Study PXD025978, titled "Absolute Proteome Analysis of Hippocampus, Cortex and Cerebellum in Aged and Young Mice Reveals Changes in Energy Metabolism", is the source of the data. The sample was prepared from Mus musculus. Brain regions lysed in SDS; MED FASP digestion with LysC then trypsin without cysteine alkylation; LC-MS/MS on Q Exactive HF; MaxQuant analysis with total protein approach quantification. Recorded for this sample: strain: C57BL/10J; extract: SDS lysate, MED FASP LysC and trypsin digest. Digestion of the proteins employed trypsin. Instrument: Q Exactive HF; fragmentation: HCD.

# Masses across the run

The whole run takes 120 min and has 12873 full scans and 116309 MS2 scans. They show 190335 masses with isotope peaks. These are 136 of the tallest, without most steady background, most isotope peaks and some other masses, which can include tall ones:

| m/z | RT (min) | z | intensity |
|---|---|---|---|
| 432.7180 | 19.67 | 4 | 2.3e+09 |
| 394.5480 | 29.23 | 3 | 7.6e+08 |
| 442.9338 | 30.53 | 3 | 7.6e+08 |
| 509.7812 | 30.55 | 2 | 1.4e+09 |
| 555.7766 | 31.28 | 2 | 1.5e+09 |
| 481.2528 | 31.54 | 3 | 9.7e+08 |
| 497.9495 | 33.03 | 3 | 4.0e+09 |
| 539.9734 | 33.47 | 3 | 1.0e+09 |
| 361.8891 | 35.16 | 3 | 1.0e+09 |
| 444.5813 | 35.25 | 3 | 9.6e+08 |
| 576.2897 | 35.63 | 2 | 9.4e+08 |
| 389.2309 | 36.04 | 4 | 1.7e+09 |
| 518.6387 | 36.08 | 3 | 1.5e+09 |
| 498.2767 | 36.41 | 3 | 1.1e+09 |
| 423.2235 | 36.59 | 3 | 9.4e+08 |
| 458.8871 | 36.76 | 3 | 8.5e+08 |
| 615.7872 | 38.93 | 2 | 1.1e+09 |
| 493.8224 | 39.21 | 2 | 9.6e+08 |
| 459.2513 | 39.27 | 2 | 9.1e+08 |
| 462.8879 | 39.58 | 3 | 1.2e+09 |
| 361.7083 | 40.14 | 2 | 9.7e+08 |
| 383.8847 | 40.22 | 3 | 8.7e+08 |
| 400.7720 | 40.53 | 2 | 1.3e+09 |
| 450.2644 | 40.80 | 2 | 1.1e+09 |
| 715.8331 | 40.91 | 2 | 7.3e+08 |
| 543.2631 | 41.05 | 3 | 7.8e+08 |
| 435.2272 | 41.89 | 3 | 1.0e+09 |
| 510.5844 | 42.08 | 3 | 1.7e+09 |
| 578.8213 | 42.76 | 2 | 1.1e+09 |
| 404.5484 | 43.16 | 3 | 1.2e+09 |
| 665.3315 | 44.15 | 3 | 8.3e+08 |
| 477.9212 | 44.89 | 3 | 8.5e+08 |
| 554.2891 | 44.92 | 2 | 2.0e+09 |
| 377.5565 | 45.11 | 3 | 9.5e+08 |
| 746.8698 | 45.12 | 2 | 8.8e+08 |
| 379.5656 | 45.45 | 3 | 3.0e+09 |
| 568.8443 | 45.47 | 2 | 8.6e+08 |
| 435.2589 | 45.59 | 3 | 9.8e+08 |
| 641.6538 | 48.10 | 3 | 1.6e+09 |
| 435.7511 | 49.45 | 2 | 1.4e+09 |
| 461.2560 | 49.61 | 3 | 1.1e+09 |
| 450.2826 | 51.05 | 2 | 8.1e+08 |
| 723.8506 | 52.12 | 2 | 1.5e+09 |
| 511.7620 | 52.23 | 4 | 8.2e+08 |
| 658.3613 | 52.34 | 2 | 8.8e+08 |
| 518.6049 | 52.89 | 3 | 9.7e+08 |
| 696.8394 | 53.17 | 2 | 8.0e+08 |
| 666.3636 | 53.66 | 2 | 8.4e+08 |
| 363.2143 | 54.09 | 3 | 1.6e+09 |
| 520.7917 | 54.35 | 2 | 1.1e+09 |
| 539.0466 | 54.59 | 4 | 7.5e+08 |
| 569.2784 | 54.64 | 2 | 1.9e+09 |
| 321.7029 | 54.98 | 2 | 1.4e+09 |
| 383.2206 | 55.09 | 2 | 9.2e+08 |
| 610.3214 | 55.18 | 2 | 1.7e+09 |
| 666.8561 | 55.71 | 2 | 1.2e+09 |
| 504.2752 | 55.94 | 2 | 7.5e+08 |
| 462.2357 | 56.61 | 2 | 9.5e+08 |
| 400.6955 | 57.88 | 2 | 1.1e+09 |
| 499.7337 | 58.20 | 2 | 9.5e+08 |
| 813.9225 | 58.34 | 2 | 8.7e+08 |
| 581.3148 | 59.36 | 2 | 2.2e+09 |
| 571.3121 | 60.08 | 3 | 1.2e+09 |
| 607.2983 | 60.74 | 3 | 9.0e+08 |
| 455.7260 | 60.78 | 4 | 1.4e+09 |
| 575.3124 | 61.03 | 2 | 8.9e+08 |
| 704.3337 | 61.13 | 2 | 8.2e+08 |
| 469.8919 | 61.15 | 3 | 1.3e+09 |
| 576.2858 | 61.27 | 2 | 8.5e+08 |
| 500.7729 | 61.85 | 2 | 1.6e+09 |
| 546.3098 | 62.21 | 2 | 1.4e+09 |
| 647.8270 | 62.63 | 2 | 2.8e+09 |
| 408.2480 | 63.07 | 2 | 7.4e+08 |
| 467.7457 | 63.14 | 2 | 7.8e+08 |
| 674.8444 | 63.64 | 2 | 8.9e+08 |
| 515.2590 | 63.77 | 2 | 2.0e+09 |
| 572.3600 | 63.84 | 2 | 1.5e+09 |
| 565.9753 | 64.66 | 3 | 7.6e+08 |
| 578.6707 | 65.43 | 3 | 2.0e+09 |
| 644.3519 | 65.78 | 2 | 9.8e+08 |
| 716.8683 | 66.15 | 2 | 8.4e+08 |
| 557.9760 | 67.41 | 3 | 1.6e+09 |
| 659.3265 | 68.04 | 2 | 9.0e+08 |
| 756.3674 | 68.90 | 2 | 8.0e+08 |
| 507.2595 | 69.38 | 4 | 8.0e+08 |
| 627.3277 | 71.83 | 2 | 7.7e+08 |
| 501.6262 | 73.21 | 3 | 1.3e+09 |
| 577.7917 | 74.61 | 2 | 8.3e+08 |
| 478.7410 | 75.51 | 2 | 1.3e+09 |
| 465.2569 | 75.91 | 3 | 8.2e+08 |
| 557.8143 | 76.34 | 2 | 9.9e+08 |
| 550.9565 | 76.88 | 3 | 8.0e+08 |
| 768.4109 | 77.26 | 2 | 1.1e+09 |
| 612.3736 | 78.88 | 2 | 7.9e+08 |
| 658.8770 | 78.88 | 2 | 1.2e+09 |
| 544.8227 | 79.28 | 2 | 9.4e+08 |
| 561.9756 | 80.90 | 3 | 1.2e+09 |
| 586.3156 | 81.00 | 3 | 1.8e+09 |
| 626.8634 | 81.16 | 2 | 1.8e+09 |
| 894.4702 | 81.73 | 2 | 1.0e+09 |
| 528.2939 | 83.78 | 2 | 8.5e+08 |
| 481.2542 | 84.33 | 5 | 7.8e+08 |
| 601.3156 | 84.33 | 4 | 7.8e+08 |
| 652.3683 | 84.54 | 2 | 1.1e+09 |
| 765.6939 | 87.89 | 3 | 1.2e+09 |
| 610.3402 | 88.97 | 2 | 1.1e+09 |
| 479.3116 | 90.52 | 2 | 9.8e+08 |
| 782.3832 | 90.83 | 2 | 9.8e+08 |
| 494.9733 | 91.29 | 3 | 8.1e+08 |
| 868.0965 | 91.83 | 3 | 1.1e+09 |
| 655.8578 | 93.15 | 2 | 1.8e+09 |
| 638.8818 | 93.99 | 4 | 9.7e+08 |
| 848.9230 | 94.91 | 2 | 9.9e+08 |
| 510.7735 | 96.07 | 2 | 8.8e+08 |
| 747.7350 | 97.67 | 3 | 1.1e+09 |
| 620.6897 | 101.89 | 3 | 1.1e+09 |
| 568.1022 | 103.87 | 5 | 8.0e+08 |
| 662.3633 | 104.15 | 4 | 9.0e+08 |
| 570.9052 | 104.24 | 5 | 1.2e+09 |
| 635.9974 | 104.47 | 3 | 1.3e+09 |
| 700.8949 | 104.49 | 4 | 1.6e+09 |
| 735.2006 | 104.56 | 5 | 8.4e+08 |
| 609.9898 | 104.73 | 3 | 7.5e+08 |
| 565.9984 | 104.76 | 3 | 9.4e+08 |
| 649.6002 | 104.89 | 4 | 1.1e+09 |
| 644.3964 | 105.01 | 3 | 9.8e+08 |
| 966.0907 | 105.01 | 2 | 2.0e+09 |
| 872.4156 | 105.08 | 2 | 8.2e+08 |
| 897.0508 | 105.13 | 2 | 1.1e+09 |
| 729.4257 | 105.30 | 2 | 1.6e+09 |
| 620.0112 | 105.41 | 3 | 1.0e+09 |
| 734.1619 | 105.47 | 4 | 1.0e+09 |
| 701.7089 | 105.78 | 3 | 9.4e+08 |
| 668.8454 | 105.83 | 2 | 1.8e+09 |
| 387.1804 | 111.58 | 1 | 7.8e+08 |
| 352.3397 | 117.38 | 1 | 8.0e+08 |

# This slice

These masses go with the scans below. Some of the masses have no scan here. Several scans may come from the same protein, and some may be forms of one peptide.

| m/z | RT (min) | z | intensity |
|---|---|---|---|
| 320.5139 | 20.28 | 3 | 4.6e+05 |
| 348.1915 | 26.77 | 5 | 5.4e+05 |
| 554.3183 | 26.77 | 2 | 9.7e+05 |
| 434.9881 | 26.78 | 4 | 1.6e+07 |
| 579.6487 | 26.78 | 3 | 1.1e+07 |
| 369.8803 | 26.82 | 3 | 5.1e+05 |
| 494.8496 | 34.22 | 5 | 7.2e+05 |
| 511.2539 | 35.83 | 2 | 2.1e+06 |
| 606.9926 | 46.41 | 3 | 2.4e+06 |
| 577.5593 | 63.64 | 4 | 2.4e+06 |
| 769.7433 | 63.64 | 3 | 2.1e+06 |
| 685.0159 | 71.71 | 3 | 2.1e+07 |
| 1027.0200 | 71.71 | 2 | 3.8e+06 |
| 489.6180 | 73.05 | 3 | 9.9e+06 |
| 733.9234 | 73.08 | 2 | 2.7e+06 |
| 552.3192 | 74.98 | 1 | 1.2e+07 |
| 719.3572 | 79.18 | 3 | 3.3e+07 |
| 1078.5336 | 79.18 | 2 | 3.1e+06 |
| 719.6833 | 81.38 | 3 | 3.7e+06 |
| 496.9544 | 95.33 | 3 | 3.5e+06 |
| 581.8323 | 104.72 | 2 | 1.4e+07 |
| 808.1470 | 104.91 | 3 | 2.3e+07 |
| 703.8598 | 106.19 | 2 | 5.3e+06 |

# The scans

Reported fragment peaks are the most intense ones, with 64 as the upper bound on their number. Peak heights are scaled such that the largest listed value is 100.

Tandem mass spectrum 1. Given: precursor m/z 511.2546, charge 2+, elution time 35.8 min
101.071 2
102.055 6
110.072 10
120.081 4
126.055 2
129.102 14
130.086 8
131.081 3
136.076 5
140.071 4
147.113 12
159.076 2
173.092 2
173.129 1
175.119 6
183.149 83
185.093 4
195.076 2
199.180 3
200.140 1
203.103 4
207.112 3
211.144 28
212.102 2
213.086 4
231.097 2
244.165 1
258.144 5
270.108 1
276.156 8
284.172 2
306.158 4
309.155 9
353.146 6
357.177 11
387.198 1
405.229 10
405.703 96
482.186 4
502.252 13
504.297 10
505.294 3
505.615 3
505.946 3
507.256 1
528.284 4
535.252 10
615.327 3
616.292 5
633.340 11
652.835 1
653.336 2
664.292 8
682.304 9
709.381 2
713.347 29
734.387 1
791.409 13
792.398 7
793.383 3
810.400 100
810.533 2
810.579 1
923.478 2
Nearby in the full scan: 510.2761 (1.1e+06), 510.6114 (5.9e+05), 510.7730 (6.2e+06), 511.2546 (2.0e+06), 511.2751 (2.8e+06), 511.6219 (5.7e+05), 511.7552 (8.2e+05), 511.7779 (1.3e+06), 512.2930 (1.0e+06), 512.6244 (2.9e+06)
Match: ETGTEVVMR
Estimated confidence: 90%
Peak annotations:
102.055	a1
175.119	y1
203.103	a2
213.086	b2-H2O
231.097	b2
270.108	b3-H2O
306.158	y2
405.229	y3
502.252	parent-H2O 2+
504.297	y4
615.327	y5-H2O
633.340	y5
734.387	y6
791.409	y7

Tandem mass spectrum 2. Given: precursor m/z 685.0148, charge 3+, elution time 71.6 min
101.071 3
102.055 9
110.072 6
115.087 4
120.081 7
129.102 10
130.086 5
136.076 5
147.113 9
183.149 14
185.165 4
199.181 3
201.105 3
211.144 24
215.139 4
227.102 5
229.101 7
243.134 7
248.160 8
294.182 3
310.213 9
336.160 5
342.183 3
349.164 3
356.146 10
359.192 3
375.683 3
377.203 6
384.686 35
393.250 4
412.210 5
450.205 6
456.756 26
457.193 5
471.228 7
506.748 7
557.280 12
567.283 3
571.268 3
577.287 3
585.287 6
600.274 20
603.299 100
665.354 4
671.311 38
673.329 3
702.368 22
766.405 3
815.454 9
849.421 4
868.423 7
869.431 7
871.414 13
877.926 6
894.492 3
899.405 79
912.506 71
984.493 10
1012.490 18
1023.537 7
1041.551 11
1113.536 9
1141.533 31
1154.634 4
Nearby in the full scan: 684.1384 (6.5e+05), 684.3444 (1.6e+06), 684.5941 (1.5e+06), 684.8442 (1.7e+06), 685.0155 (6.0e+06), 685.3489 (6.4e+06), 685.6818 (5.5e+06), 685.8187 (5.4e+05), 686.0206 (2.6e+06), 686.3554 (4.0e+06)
Match: ARQEDAPMIEPLVPEETK
Estimated confidence: 99%
Peak annotations:
101.071	imm. Q
102.055	imm. E
129.102	y1-H2O
130.086	y1-NH3
147.113	y1
183.149	internal-PL-CO
201.105	internal-PM-CO
211.144	internal-PL
215.139	internal-IE-CO
227.102	internal-EP
229.101	internal-PM
243.134	internal-IE
248.160	y2
310.213	internal-PLV
336.160	b6 2+
342.183	internal-PMI
356.146	internal-PEE
359.192	y3-H2O
375.683	b7-H2O 2+
377.203	y3
384.686	b7 2+
450.205	b8 2+
456.756	y8 2+
457.193	internal-PEET
471.228	internal-PMIE
506.748	b9 2+
571.268	b10 2+
585.287	y5-H2O
600.274	b5
603.299	y5
665.354	internal-PLVPEE
671.311	b6
702.368	y6
815.454	y7
849.421	y15 2+
871.414	a8
894.492	y8-H2O
899.405	b8
912.506	y8
984.493	a9
1012.490	b9
1023.537	y9-H2O
1041.551	y9
1113.536	a10
1141.533	b10
1154.634	y10

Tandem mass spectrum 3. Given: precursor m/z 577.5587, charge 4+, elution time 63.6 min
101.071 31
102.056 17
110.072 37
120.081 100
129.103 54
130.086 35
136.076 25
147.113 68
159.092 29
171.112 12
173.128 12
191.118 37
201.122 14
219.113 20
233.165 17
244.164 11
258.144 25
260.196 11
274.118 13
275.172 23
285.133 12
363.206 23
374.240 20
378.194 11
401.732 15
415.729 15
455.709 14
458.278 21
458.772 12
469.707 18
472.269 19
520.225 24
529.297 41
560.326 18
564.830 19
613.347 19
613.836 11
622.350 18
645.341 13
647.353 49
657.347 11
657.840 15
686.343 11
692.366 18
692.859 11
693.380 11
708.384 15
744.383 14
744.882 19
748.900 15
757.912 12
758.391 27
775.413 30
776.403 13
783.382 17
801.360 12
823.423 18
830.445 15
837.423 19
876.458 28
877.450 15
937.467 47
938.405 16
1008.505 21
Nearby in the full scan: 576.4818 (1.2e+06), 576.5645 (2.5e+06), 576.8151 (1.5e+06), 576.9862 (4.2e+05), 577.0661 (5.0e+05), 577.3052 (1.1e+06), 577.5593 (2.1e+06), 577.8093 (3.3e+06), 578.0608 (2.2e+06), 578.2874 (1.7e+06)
Match: ARKPTEFIGGVSSTTQSWVQK
Estimated confidence: 99%
Peak annotations:
101.071	imm. Q
102.056	imm. E
120.081	imm. F
129.103	y1-H2O
130.086	y1-NH3
147.113	y1
159.092	imm. W
171.112	internal-IG
258.144	y2-NH3
274.118	internal-SW
275.172	y2
374.240	y3
415.729	b7 2+
472.269	b8 2+
529.297	b10 2+
560.326	y4
613.347	b12-H2O 2+
613.836	b12-NH3 2+
622.350	b12 2+
645.341	b18 3+
647.353	y5
657.347	b13-NH3 2+
757.912	b15-H2O 2+
758.391	y6-NH3
775.413	y6
830.445	b7
876.458	y7
877.450	y16 2+
1008.505	b19-NH3 2+

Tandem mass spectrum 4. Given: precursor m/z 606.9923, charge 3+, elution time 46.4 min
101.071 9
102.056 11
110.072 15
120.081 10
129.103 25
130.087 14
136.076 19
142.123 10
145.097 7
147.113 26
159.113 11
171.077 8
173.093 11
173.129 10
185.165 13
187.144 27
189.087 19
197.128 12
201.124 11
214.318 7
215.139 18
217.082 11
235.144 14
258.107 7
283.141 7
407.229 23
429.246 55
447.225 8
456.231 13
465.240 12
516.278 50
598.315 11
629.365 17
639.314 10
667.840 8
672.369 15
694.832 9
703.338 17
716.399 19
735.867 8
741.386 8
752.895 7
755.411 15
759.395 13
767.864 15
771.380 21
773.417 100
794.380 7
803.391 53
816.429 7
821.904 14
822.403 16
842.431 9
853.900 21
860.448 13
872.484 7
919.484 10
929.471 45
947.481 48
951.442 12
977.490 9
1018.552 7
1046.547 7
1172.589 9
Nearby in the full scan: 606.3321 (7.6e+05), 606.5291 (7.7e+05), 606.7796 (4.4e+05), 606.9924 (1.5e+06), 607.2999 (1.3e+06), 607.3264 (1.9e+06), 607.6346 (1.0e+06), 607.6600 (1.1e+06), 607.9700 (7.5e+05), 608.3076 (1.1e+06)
Match: STVRVESTSVGSISPGGAK
Estimated confidence: 99%
Peak annotations:
102.056	imm. E
129.103	y1-H2O
130.087	y1-NH3
147.113	y1
171.077	b2-H2O
189.087	b2
201.124	y2-NH3
217.082	internal-ES
283.141	internal-PGGA
429.246	y5
465.240	b9-H2O 2+
516.278	y6
629.365	y7
672.369	b6
716.399	y8
741.386	b7-H2O
755.411	y9-H2O
759.395	b7
773.417	y9
842.431	b8-H2O
860.448	b8
872.484	y10
919.484	a9
929.471	b9-H2O
947.481	b9
1018.552	a10
1046.547	b10
1172.589	b12-H2O

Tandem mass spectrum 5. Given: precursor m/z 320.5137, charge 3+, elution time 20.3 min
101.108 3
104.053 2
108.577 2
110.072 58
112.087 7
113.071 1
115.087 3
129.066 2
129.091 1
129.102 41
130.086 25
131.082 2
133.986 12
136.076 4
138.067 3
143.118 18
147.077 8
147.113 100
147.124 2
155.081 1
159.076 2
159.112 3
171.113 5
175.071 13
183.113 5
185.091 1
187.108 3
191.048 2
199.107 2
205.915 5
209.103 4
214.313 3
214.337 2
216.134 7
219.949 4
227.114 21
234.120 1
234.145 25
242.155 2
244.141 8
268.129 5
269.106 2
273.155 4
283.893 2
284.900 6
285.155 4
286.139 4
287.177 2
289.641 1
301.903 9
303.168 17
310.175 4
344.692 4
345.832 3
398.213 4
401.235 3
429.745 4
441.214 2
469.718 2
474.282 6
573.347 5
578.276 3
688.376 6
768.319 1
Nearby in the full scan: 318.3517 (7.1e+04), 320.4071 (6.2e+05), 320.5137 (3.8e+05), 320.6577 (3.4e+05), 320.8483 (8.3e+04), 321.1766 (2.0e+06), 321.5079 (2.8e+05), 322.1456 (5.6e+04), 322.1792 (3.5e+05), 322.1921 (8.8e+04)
Match: TGLDVGRNK
Estimated confidence: 99%
Peak annotations:
101.108	imm. K
112.087	imm. R-NH3
129.102	y1-H2O
130.086	y1-NH3
131.082	y2 2+
147.113	y1
159.076	b2
286.139	internal-GLD
287.177	y5 2+
344.692	y6 2+
398.213	b8-H2O 2+
401.235	y7 2+
429.745	y8 2+
474.282	y4
573.347	y5
688.376	y6

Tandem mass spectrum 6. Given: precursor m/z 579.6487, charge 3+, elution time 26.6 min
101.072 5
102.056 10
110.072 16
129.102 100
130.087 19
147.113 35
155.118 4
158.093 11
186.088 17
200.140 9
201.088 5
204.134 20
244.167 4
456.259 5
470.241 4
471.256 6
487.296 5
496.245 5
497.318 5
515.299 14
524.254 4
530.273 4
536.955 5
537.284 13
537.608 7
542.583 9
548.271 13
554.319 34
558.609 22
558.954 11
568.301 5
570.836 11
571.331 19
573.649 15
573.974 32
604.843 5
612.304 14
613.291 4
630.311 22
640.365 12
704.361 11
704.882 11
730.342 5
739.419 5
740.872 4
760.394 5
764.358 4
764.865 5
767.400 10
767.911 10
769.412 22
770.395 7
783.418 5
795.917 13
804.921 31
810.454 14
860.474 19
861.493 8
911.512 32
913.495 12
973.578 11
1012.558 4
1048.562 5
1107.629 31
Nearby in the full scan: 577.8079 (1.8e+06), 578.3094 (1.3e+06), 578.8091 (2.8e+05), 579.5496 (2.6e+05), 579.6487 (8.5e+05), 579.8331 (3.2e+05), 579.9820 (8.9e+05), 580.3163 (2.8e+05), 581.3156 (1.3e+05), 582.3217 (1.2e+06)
Match: KAEEATPVTALRHEGK
Estimated confidence: 99%
Peak annotations:
102.056	imm. E
110.072	imm. H
129.102	y1-H2O
130.087	y1-NH3
147.113	y1
200.140	b2
201.088	internal-AE
204.134	y2
456.259	y8 2+
470.241	y4
536.955	y15 3+
554.319	y10 2+
573.649	parent-H2O 3+
573.974	parent-NH3 3+
604.843	y11 2+
612.304	b6-H2O
613.291	b6-NH3
630.311	b6
640.365	y12 2+
704.882	y13 2+
739.419	y6
760.394	y14-H2O 2+
767.400	b14 2+
769.412	y14 2+
795.917	b15 2+
804.921	y15 2+
810.454	y7
911.512	y8
1107.629	y10

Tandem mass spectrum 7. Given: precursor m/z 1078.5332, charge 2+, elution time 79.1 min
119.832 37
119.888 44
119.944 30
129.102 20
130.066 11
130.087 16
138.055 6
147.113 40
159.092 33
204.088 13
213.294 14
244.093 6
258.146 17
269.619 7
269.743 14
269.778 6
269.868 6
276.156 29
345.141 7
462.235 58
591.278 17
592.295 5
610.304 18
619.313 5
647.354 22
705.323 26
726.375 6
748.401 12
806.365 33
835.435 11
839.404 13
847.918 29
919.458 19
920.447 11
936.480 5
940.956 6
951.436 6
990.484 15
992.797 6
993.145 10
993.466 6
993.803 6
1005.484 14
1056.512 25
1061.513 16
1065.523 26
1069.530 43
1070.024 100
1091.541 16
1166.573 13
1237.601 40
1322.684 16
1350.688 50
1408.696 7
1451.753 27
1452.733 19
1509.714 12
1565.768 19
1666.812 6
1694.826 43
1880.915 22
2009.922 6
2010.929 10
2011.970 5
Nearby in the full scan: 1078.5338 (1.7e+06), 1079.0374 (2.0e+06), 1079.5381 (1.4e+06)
Match: RTFLETSTETALTNEWEK
Estimated confidence: 99%
Peak annotations:
129.102	y1-H2O
130.087	y1-NH3
147.113	y1
159.092	imm. W
244.093	internal-NE
258.146	y2-H2O
276.156	y2
345.141	internal-TNE
462.235	y3
591.278	y4
610.304	b11-H2O 2+
619.313	b11 2+
647.354	b5
705.323	y5
726.375	b13 2+
748.401	b6
806.365	y6
835.435	b7
839.404	b15-NH3 2+
847.918	b15 2+
919.458	y7
936.480	b8
940.956	b16 2+
990.484	y8
1005.484	b17 2+
1065.523	b9
1069.530	parent-H2O 2+
1070.024	parent-NH3 2+
1091.541	y9
1166.573	b10
1237.601	b11
1350.688	b12
1451.753	b13
1509.714	y13
1565.768	b14
1694.826	b15
1880.915	b16

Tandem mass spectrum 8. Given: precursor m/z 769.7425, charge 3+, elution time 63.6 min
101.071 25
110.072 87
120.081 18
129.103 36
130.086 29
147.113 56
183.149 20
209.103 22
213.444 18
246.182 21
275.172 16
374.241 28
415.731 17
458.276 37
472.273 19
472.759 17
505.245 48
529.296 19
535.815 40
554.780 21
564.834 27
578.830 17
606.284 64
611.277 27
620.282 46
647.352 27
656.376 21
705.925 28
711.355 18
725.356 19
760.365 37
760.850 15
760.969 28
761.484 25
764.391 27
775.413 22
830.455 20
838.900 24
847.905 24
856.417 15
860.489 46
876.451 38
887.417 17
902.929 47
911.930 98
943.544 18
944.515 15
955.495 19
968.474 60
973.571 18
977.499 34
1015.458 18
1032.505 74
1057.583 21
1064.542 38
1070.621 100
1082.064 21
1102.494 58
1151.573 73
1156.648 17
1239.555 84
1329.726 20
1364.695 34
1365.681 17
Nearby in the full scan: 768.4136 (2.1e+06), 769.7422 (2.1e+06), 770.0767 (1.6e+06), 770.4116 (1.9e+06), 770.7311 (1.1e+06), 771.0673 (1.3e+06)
Same neutral mass as scan 3, in a different charge state and at about the same time. The peaks in common include that scan's b7 2+, b8 2+, b10 2+, y1, y2, y3, y5 and y6.
Match: ARKPTEFIGGVSSTTQSWVQK
Estimated confidence: 99%
Peak annotations:
101.071	imm. Q
120.081	imm. F
129.103	y1-H2O
130.086	y1-NH3
147.113	y1
275.172	y2
374.241	y3
415.731	b7 2+
472.273	b8 2+
529.296	b10 2+
578.830	b11 2+
647.352	y5
775.413	y6
830.455	b7
943.544	b8
1057.583	b10
1064.542	y9
1151.573	y10
1156.648	b11
1364.695	y13

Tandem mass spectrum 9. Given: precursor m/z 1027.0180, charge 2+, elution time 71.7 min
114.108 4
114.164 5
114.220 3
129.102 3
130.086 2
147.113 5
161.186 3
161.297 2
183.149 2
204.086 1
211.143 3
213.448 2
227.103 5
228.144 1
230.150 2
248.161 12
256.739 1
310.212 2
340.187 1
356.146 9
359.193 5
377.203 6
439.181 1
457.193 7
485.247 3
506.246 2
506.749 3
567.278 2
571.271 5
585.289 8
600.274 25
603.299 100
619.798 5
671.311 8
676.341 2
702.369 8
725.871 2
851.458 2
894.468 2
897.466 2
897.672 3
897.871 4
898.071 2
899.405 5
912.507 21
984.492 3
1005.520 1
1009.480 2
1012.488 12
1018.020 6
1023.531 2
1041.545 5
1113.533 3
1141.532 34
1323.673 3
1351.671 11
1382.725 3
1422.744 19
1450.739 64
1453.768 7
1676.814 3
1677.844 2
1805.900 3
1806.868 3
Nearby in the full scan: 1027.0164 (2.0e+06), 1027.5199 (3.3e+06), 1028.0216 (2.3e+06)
The same neutral mass as scan 2, at another charge and at about the same time. The peaks in common include that scan's b10 2+, y1, y2, y3, y5, y6, y8 and y9.
Match: ARQEDAPMIEPLVPEETK
Estimated confidence: 99%
Peak annotations:
129.102	y1-H2O
130.086	y1-NH3
147.113	y1
183.149	internal-PL-CO
211.143	internal-PL
227.103	internal-EP
228.144	b2
230.150	y2-H2O
248.161	y2
310.212	internal-PLV
340.187	internal-IEP
356.146	internal-PEE
359.193	y3-H2O
377.203	y3
457.193	internal-PEET
485.247	b4
506.246	y4
506.749	b9 2+
571.271	b10 2+
585.289	y5-H2O
600.274	b5
603.299	y5
619.798	b11 2+
671.311	b6
676.341	b12 2+
702.369	y6
725.871	b13 2+
899.405	b8
912.507	y8
984.492	a9
1012.488	b9
1018.020	parent-H2O 2+
1023.531	y9-H2O
1041.545	y9
1113.533	a10
1141.532	b10
1323.673	a12
1351.671	b12
1382.725	y12
1422.744	a13
1450.739	b13
1453.768	y13

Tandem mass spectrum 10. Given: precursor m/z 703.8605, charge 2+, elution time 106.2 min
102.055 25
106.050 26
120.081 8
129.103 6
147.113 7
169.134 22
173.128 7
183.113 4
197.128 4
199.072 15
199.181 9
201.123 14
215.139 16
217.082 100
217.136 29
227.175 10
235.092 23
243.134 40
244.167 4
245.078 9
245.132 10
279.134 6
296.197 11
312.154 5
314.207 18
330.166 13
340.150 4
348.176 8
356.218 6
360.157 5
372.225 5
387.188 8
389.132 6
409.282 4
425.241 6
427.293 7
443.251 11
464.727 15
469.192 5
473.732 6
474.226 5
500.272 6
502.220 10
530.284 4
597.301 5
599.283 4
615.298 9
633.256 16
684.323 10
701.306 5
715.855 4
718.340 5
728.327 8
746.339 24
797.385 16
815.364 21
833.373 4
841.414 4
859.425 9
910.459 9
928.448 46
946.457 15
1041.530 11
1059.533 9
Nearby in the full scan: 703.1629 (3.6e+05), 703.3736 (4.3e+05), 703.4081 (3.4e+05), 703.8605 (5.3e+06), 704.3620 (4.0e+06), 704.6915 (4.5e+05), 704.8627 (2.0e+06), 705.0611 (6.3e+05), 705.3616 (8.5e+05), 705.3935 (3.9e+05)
Match: LMDGSEILSLLES
Estimated confidence: 99%
Peak annotations:
102.055	imm. E
106.050	y1
173.128	internal-LS-CO
183.113	internal-LS-H2O
199.181	internal-IL-CO
201.123	internal-LS
215.139	internal-EI-CO
217.082	y2-H2O
217.136	a2
227.175	internal-IL
235.092	y2
243.134	internal-EI
245.132	b2
296.197	internal-ILS-H2O
314.207	internal-ILS
330.166	y3-H2O
348.176	y3
356.218	internal-EIL
360.157	b3
387.188	internal-GSEI
389.132	internal-DGSE
427.293	internal-ILSL
443.251	y4-H2O
530.284	y5-H2O
633.256	b6
718.340	a7
728.327	b7-H2O
746.339	b7
841.414	b8-H2O
859.425	b8
928.448	b9-H2O
946.457	b9
1041.530	b10-H2O
1059.533	b10

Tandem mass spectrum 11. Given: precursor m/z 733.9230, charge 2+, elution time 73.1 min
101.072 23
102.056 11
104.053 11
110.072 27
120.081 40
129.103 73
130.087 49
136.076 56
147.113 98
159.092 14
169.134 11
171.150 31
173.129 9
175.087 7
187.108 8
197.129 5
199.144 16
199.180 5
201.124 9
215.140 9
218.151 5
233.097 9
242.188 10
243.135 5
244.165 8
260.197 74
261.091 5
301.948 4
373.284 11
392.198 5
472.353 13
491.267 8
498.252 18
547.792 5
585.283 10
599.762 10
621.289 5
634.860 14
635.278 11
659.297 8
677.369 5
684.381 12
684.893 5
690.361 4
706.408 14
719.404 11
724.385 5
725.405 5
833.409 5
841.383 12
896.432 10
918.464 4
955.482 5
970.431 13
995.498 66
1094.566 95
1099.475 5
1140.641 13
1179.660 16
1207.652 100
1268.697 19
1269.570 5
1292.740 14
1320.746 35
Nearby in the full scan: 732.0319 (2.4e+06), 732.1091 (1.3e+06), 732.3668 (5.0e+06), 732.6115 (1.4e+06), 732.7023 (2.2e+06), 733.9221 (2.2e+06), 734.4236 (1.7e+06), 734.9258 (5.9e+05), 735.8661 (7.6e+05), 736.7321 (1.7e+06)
Match: VVQSFRYDVILK
Estimated confidence: 99%
Peak annotations:
101.072	imm. Q
120.081	imm. F
129.103	y1-H2O
130.087	y1-NH3
136.076	imm. Y
147.113	y1
171.150	a2
199.144	b2
242.188	y2-H2O
260.197	y2
373.284	y3
472.353	y4
498.252	b8 2+
547.792	b9 2+
634.860	y10 2+
684.381	y11 2+
725.405	parent-NH3 2+
995.498	b8
1094.566	b9
1140.641	y9
1179.660	a10
1207.652	b10
1268.697	y10
1292.740	a11
1320.746	b11

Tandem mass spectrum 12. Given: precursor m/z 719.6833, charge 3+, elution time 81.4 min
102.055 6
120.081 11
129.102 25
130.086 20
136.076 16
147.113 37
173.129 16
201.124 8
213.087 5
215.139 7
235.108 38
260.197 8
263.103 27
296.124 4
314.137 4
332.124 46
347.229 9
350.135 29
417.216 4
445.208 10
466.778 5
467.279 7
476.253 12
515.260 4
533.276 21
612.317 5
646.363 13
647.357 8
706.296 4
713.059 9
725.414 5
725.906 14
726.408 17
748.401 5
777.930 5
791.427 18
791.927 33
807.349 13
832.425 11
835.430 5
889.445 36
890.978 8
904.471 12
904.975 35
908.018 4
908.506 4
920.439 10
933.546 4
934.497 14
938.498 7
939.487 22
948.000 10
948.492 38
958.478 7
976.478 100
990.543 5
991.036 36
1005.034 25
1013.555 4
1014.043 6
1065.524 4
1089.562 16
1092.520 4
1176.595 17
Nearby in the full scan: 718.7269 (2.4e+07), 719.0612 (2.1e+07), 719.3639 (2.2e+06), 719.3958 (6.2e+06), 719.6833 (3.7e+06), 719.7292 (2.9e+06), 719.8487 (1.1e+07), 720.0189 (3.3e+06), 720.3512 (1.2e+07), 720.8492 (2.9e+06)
Compared with scan 7, the neutral mass is about 0.98 Da heavier. Recurring here: scan 7's b5, b6, b7, b9 and y1. Shifted by that mass: scan 7's y5 to 706.296, y6 to 807.349, y7 to 920.439, y9 to 1092.520.
Match: RTFLETSTETALTN(+0.98)EWEK
Estimated confidence: 85%
Peak annotations:
102.055	imm. E
120.081	imm. F
129.102	y1-H2O
130.086	y1-NH3
147.113	y1
445.208	y3-NH3
647.357	b5
706.296	y5
748.401	b6
807.349	y6
835.430	b7
920.439	y7
1065.524	b9
1092.520	y9

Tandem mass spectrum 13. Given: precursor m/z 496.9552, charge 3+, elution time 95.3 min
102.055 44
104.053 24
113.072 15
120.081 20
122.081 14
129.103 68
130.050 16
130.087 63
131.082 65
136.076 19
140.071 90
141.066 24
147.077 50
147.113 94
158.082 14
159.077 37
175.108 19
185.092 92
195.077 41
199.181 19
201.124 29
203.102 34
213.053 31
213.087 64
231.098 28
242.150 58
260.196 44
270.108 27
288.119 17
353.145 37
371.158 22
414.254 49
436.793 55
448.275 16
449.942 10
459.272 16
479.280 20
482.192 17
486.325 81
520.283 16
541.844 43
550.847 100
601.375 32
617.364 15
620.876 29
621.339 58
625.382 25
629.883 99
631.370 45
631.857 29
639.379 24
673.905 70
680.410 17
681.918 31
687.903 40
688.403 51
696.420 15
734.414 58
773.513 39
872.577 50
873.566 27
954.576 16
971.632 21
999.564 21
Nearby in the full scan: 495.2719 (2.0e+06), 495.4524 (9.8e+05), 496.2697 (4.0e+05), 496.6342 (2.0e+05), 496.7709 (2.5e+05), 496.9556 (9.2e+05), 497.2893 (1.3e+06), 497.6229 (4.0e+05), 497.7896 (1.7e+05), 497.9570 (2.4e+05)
Relative to scan 1, the neutral mass is about 467.35 Da heavier. Shared peaks include that scan's b2. Moved by the same mass: scan 1's y2 to 773.513 (y6 here), y3 to 872.577 (y7 here).
Match: ETGTEVVMRILLK
Estimated confidence: 99%
Peak annotations:
102.055	a1
104.053	imm. M
129.103	y1-H2O
130.087	y1-NH3
131.082	internal-TG-CO
141.066	internal-TG-H2O
147.113	y1
159.077	internal-TG
203.102	a2
213.087	b2-H2O
231.098	b2
260.196	y2
270.108	b3-H2O
288.119	b3
371.158	b4-H2O
436.793	y7 2+
486.325	y8 2+
541.844	y9-H2O 2+
550.847	y9 2+
601.375	y10 2+
620.876	y11-H2O 2+
629.883	y11 2+
680.410	y12 2+
773.513	y6
872.577	y7

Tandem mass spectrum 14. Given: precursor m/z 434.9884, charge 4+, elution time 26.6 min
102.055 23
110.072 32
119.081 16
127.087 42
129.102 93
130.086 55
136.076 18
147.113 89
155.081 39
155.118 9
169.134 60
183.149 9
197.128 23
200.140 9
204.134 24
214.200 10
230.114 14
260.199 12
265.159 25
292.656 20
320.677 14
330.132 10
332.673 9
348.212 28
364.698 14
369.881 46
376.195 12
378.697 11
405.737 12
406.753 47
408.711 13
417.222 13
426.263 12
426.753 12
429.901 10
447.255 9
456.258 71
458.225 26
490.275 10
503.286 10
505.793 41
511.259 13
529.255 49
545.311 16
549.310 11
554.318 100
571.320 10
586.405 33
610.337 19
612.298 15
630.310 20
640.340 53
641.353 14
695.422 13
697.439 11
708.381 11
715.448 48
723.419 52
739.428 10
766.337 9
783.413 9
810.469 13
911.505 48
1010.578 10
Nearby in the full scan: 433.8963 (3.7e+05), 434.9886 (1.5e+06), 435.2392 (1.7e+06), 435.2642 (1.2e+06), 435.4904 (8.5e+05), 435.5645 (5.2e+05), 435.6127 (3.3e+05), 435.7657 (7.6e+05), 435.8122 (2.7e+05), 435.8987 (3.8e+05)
Same neutral mass as scan 6, in a different charge state and at about the same time. Recurring here: that scan's b6, y1, y2, y6, y7, y8, y8 2+ and y10 2+.
Match: KAEEATPVTALRHEGK
Estimated confidence: 99%
Peak annotations:
102.055	imm. E
110.072	imm. H
129.102	y1-H2O
130.086	y1-NH3
147.113	y1
169.134	internal-PV-CO
197.128	internal-PV
200.140	b2
204.134	y2
330.132	internal-AEE
369.881	y10 3+
405.737	y7 2+
447.255	y8-H2O 2+
456.258	y8 2+
458.225	b4
505.793	y9 2+
511.259	b5-H2O
529.255	b5
545.311	y10-H2O 2+
554.318	y10 2+
612.298	b6-H2O
630.310	b6
739.428	y6
810.469	y7
911.505	y8
1010.578	y9

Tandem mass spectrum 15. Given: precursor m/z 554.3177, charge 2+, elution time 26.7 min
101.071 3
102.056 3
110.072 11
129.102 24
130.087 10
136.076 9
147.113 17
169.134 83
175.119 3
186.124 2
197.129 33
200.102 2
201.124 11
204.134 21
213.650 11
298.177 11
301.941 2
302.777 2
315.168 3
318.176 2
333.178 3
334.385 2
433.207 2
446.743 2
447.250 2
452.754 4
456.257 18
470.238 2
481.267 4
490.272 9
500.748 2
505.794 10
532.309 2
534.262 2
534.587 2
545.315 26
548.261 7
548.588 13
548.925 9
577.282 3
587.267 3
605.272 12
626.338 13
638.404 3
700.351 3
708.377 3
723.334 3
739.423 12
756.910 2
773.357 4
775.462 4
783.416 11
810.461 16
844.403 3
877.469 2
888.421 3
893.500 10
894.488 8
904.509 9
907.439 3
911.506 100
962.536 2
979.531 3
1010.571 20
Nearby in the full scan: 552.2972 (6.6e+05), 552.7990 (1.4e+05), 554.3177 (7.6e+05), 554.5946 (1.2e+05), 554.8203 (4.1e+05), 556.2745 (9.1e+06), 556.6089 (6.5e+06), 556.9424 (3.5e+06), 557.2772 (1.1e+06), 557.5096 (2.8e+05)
Against scan 6, this peptide measures about 629.30 Da lighter. The two peak together, so the shorter may have broken off the longer in the ion source. Recurring here: that scan's y1, y2, y4, y6, y7, y8 and y8 2+. Shifted by that mass, divided by the ion's charge: scan 6's b14 2+ to 452.754 (b8 2+ here), b15 2+ to 481.267 (b9 2+ here).
Match: PVTALRHEGK
Estimated confidence: 99%
Peak annotations:
102.056	imm. E
110.072	imm. H
129.102	y1-H2O
130.087	y1-NH3
147.113	y1
169.134	a2
186.124	y2-H2O
197.129	b2
201.124	internal-VT
204.134	y2
298.177	b3
315.168	y3-H2O
333.178	y3
447.250	y8-H2O 2+
452.754	b8 2+
456.257	y8 2+
470.238	y4
481.267	b9 2+
505.794	y9 2+
545.315	parent-H2O 2+
626.338	y5
638.404	b6
739.423	y6
775.462	b7
810.461	y7
893.500	y8-H2O
894.488	y8-NH3
904.509	b8
911.506	y8
1010.571	y9

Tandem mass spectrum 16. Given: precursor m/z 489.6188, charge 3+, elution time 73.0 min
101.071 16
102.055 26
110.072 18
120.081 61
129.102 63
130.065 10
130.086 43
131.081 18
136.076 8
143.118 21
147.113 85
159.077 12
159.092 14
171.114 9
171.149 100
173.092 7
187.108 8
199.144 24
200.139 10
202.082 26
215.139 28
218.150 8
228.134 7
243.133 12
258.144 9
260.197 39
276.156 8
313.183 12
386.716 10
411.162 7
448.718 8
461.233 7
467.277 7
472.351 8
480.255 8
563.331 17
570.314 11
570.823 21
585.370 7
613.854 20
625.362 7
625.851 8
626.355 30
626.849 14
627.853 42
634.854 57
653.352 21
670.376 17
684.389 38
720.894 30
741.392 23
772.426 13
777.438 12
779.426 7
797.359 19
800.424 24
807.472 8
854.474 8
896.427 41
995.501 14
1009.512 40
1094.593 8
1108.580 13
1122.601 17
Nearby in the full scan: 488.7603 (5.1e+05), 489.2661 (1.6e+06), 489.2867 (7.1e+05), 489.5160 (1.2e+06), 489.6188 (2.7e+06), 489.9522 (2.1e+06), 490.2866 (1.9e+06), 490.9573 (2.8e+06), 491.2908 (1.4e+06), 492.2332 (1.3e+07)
Same neutral mass as scan 11, in a different charge state and at about the same time. The peaks in common include that scan's b2, b8, y1, y2, y4, y10 2+ and y11 2+.
Match: VVQSFRYDVILK
Estimated confidence: 99%
Peak annotations:
101.071	imm. Q
120.081	imm. F
129.102	y1-H2O
130.086	y1-NH3
136.076	imm. Y
147.113	y1
171.149	a2
199.144	b2
260.197	y2
472.351	y4
570.823	y9 2+
625.851	y10-H2O 2+
634.854	y10 2+
684.389	y11 2+
995.501	b8
Probably co-isolated: GGPRVWFVSNIDGTHIAK/4 at m/z 489.27, with y2 218.150, b5 467.277, b6 653.352, y7 741.392, b7 800.424, y8 854.474

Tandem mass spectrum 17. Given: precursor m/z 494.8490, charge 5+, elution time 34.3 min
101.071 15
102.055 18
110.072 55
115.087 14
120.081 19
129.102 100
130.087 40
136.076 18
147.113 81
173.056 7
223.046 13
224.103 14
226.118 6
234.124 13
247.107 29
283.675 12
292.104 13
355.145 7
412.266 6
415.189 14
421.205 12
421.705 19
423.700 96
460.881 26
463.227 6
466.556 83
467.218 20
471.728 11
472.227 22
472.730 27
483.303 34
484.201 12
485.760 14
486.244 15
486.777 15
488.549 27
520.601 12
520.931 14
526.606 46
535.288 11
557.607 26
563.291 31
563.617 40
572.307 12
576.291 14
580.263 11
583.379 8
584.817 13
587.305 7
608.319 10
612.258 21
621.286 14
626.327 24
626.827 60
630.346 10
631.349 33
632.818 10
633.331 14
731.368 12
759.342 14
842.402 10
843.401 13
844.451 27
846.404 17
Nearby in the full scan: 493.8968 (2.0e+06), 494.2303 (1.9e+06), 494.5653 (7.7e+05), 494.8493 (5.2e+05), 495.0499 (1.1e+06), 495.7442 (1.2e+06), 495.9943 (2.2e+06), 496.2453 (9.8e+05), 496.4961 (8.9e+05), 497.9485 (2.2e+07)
Match: unknown

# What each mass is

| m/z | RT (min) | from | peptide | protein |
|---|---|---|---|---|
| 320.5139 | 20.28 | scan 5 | TGLDVGRNK | Mtres1 |
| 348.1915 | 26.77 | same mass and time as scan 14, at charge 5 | KAEEATPVTALRHEGK | Epb41l3 |
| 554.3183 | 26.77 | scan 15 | PVTALRHEGK | Epb41l3 |
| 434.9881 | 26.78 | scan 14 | KAEEATPVTALRHEGK | Epb41l3 |
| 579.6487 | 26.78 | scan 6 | KAEEATPVTALRHEGK | Epb41l3 |
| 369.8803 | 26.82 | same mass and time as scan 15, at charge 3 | PVTALRHEGK | Epb41l3 |
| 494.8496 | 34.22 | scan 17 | not assigned | - |
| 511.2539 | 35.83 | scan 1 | ETGTEVVMR | Mtres1 |
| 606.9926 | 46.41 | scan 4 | STVRVESTSVGSISPGGAK | Epb41l3 |
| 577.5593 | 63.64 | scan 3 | ARKPTEFIGGVSSTTQSWVQK | Epb41l3 |
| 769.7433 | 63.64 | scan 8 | ARKPTEFIGGVSSTTQSWVQK | Epb41l3 |
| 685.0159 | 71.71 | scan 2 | ARQEDAPMIEPLVPEETK | Epb41l3 |
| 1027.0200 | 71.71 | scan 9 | ARQEDAPMIEPLVPEETK | Epb41l3 |
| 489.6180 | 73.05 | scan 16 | VVQSFRYDVILK | Mtres1 |
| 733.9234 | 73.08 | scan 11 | VVQSFRYDVILK | Mtres1 |
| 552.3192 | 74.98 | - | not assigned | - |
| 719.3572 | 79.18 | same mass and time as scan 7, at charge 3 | RTFLETSTETALTNEWEK | Epb41l3 |
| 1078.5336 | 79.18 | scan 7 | RTFLETSTETALTNEWEK | Epb41l3 |
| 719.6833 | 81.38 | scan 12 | RTFLETSTETALTN(+0.98)EWEK | Epb41l3 |
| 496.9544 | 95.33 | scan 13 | ETGTEVVMRILLK | Mtres1 |
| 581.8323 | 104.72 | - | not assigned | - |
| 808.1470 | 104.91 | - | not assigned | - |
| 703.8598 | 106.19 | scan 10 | LMDGSEILSLLES | Epb41l3 |

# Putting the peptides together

- Scans 1, 5, 11, 13 and 16: 4 peptides of Mitochondrial transcription rescue factor 1 (Mtres1, Q9CQF4). These scans cover residues 138-158 and 197-209 of its 240 residues.
- Scans 2, 3, 4, 6, 7, 8, 9, 10, 12, 14 and 15: 7 peptides of Band 4.1-like protein 3 (Epb41l3, Q9WV92). These scans cover residues 513-528, 579-596, 607-624, 631-664 and 791-809 of its 929 residues.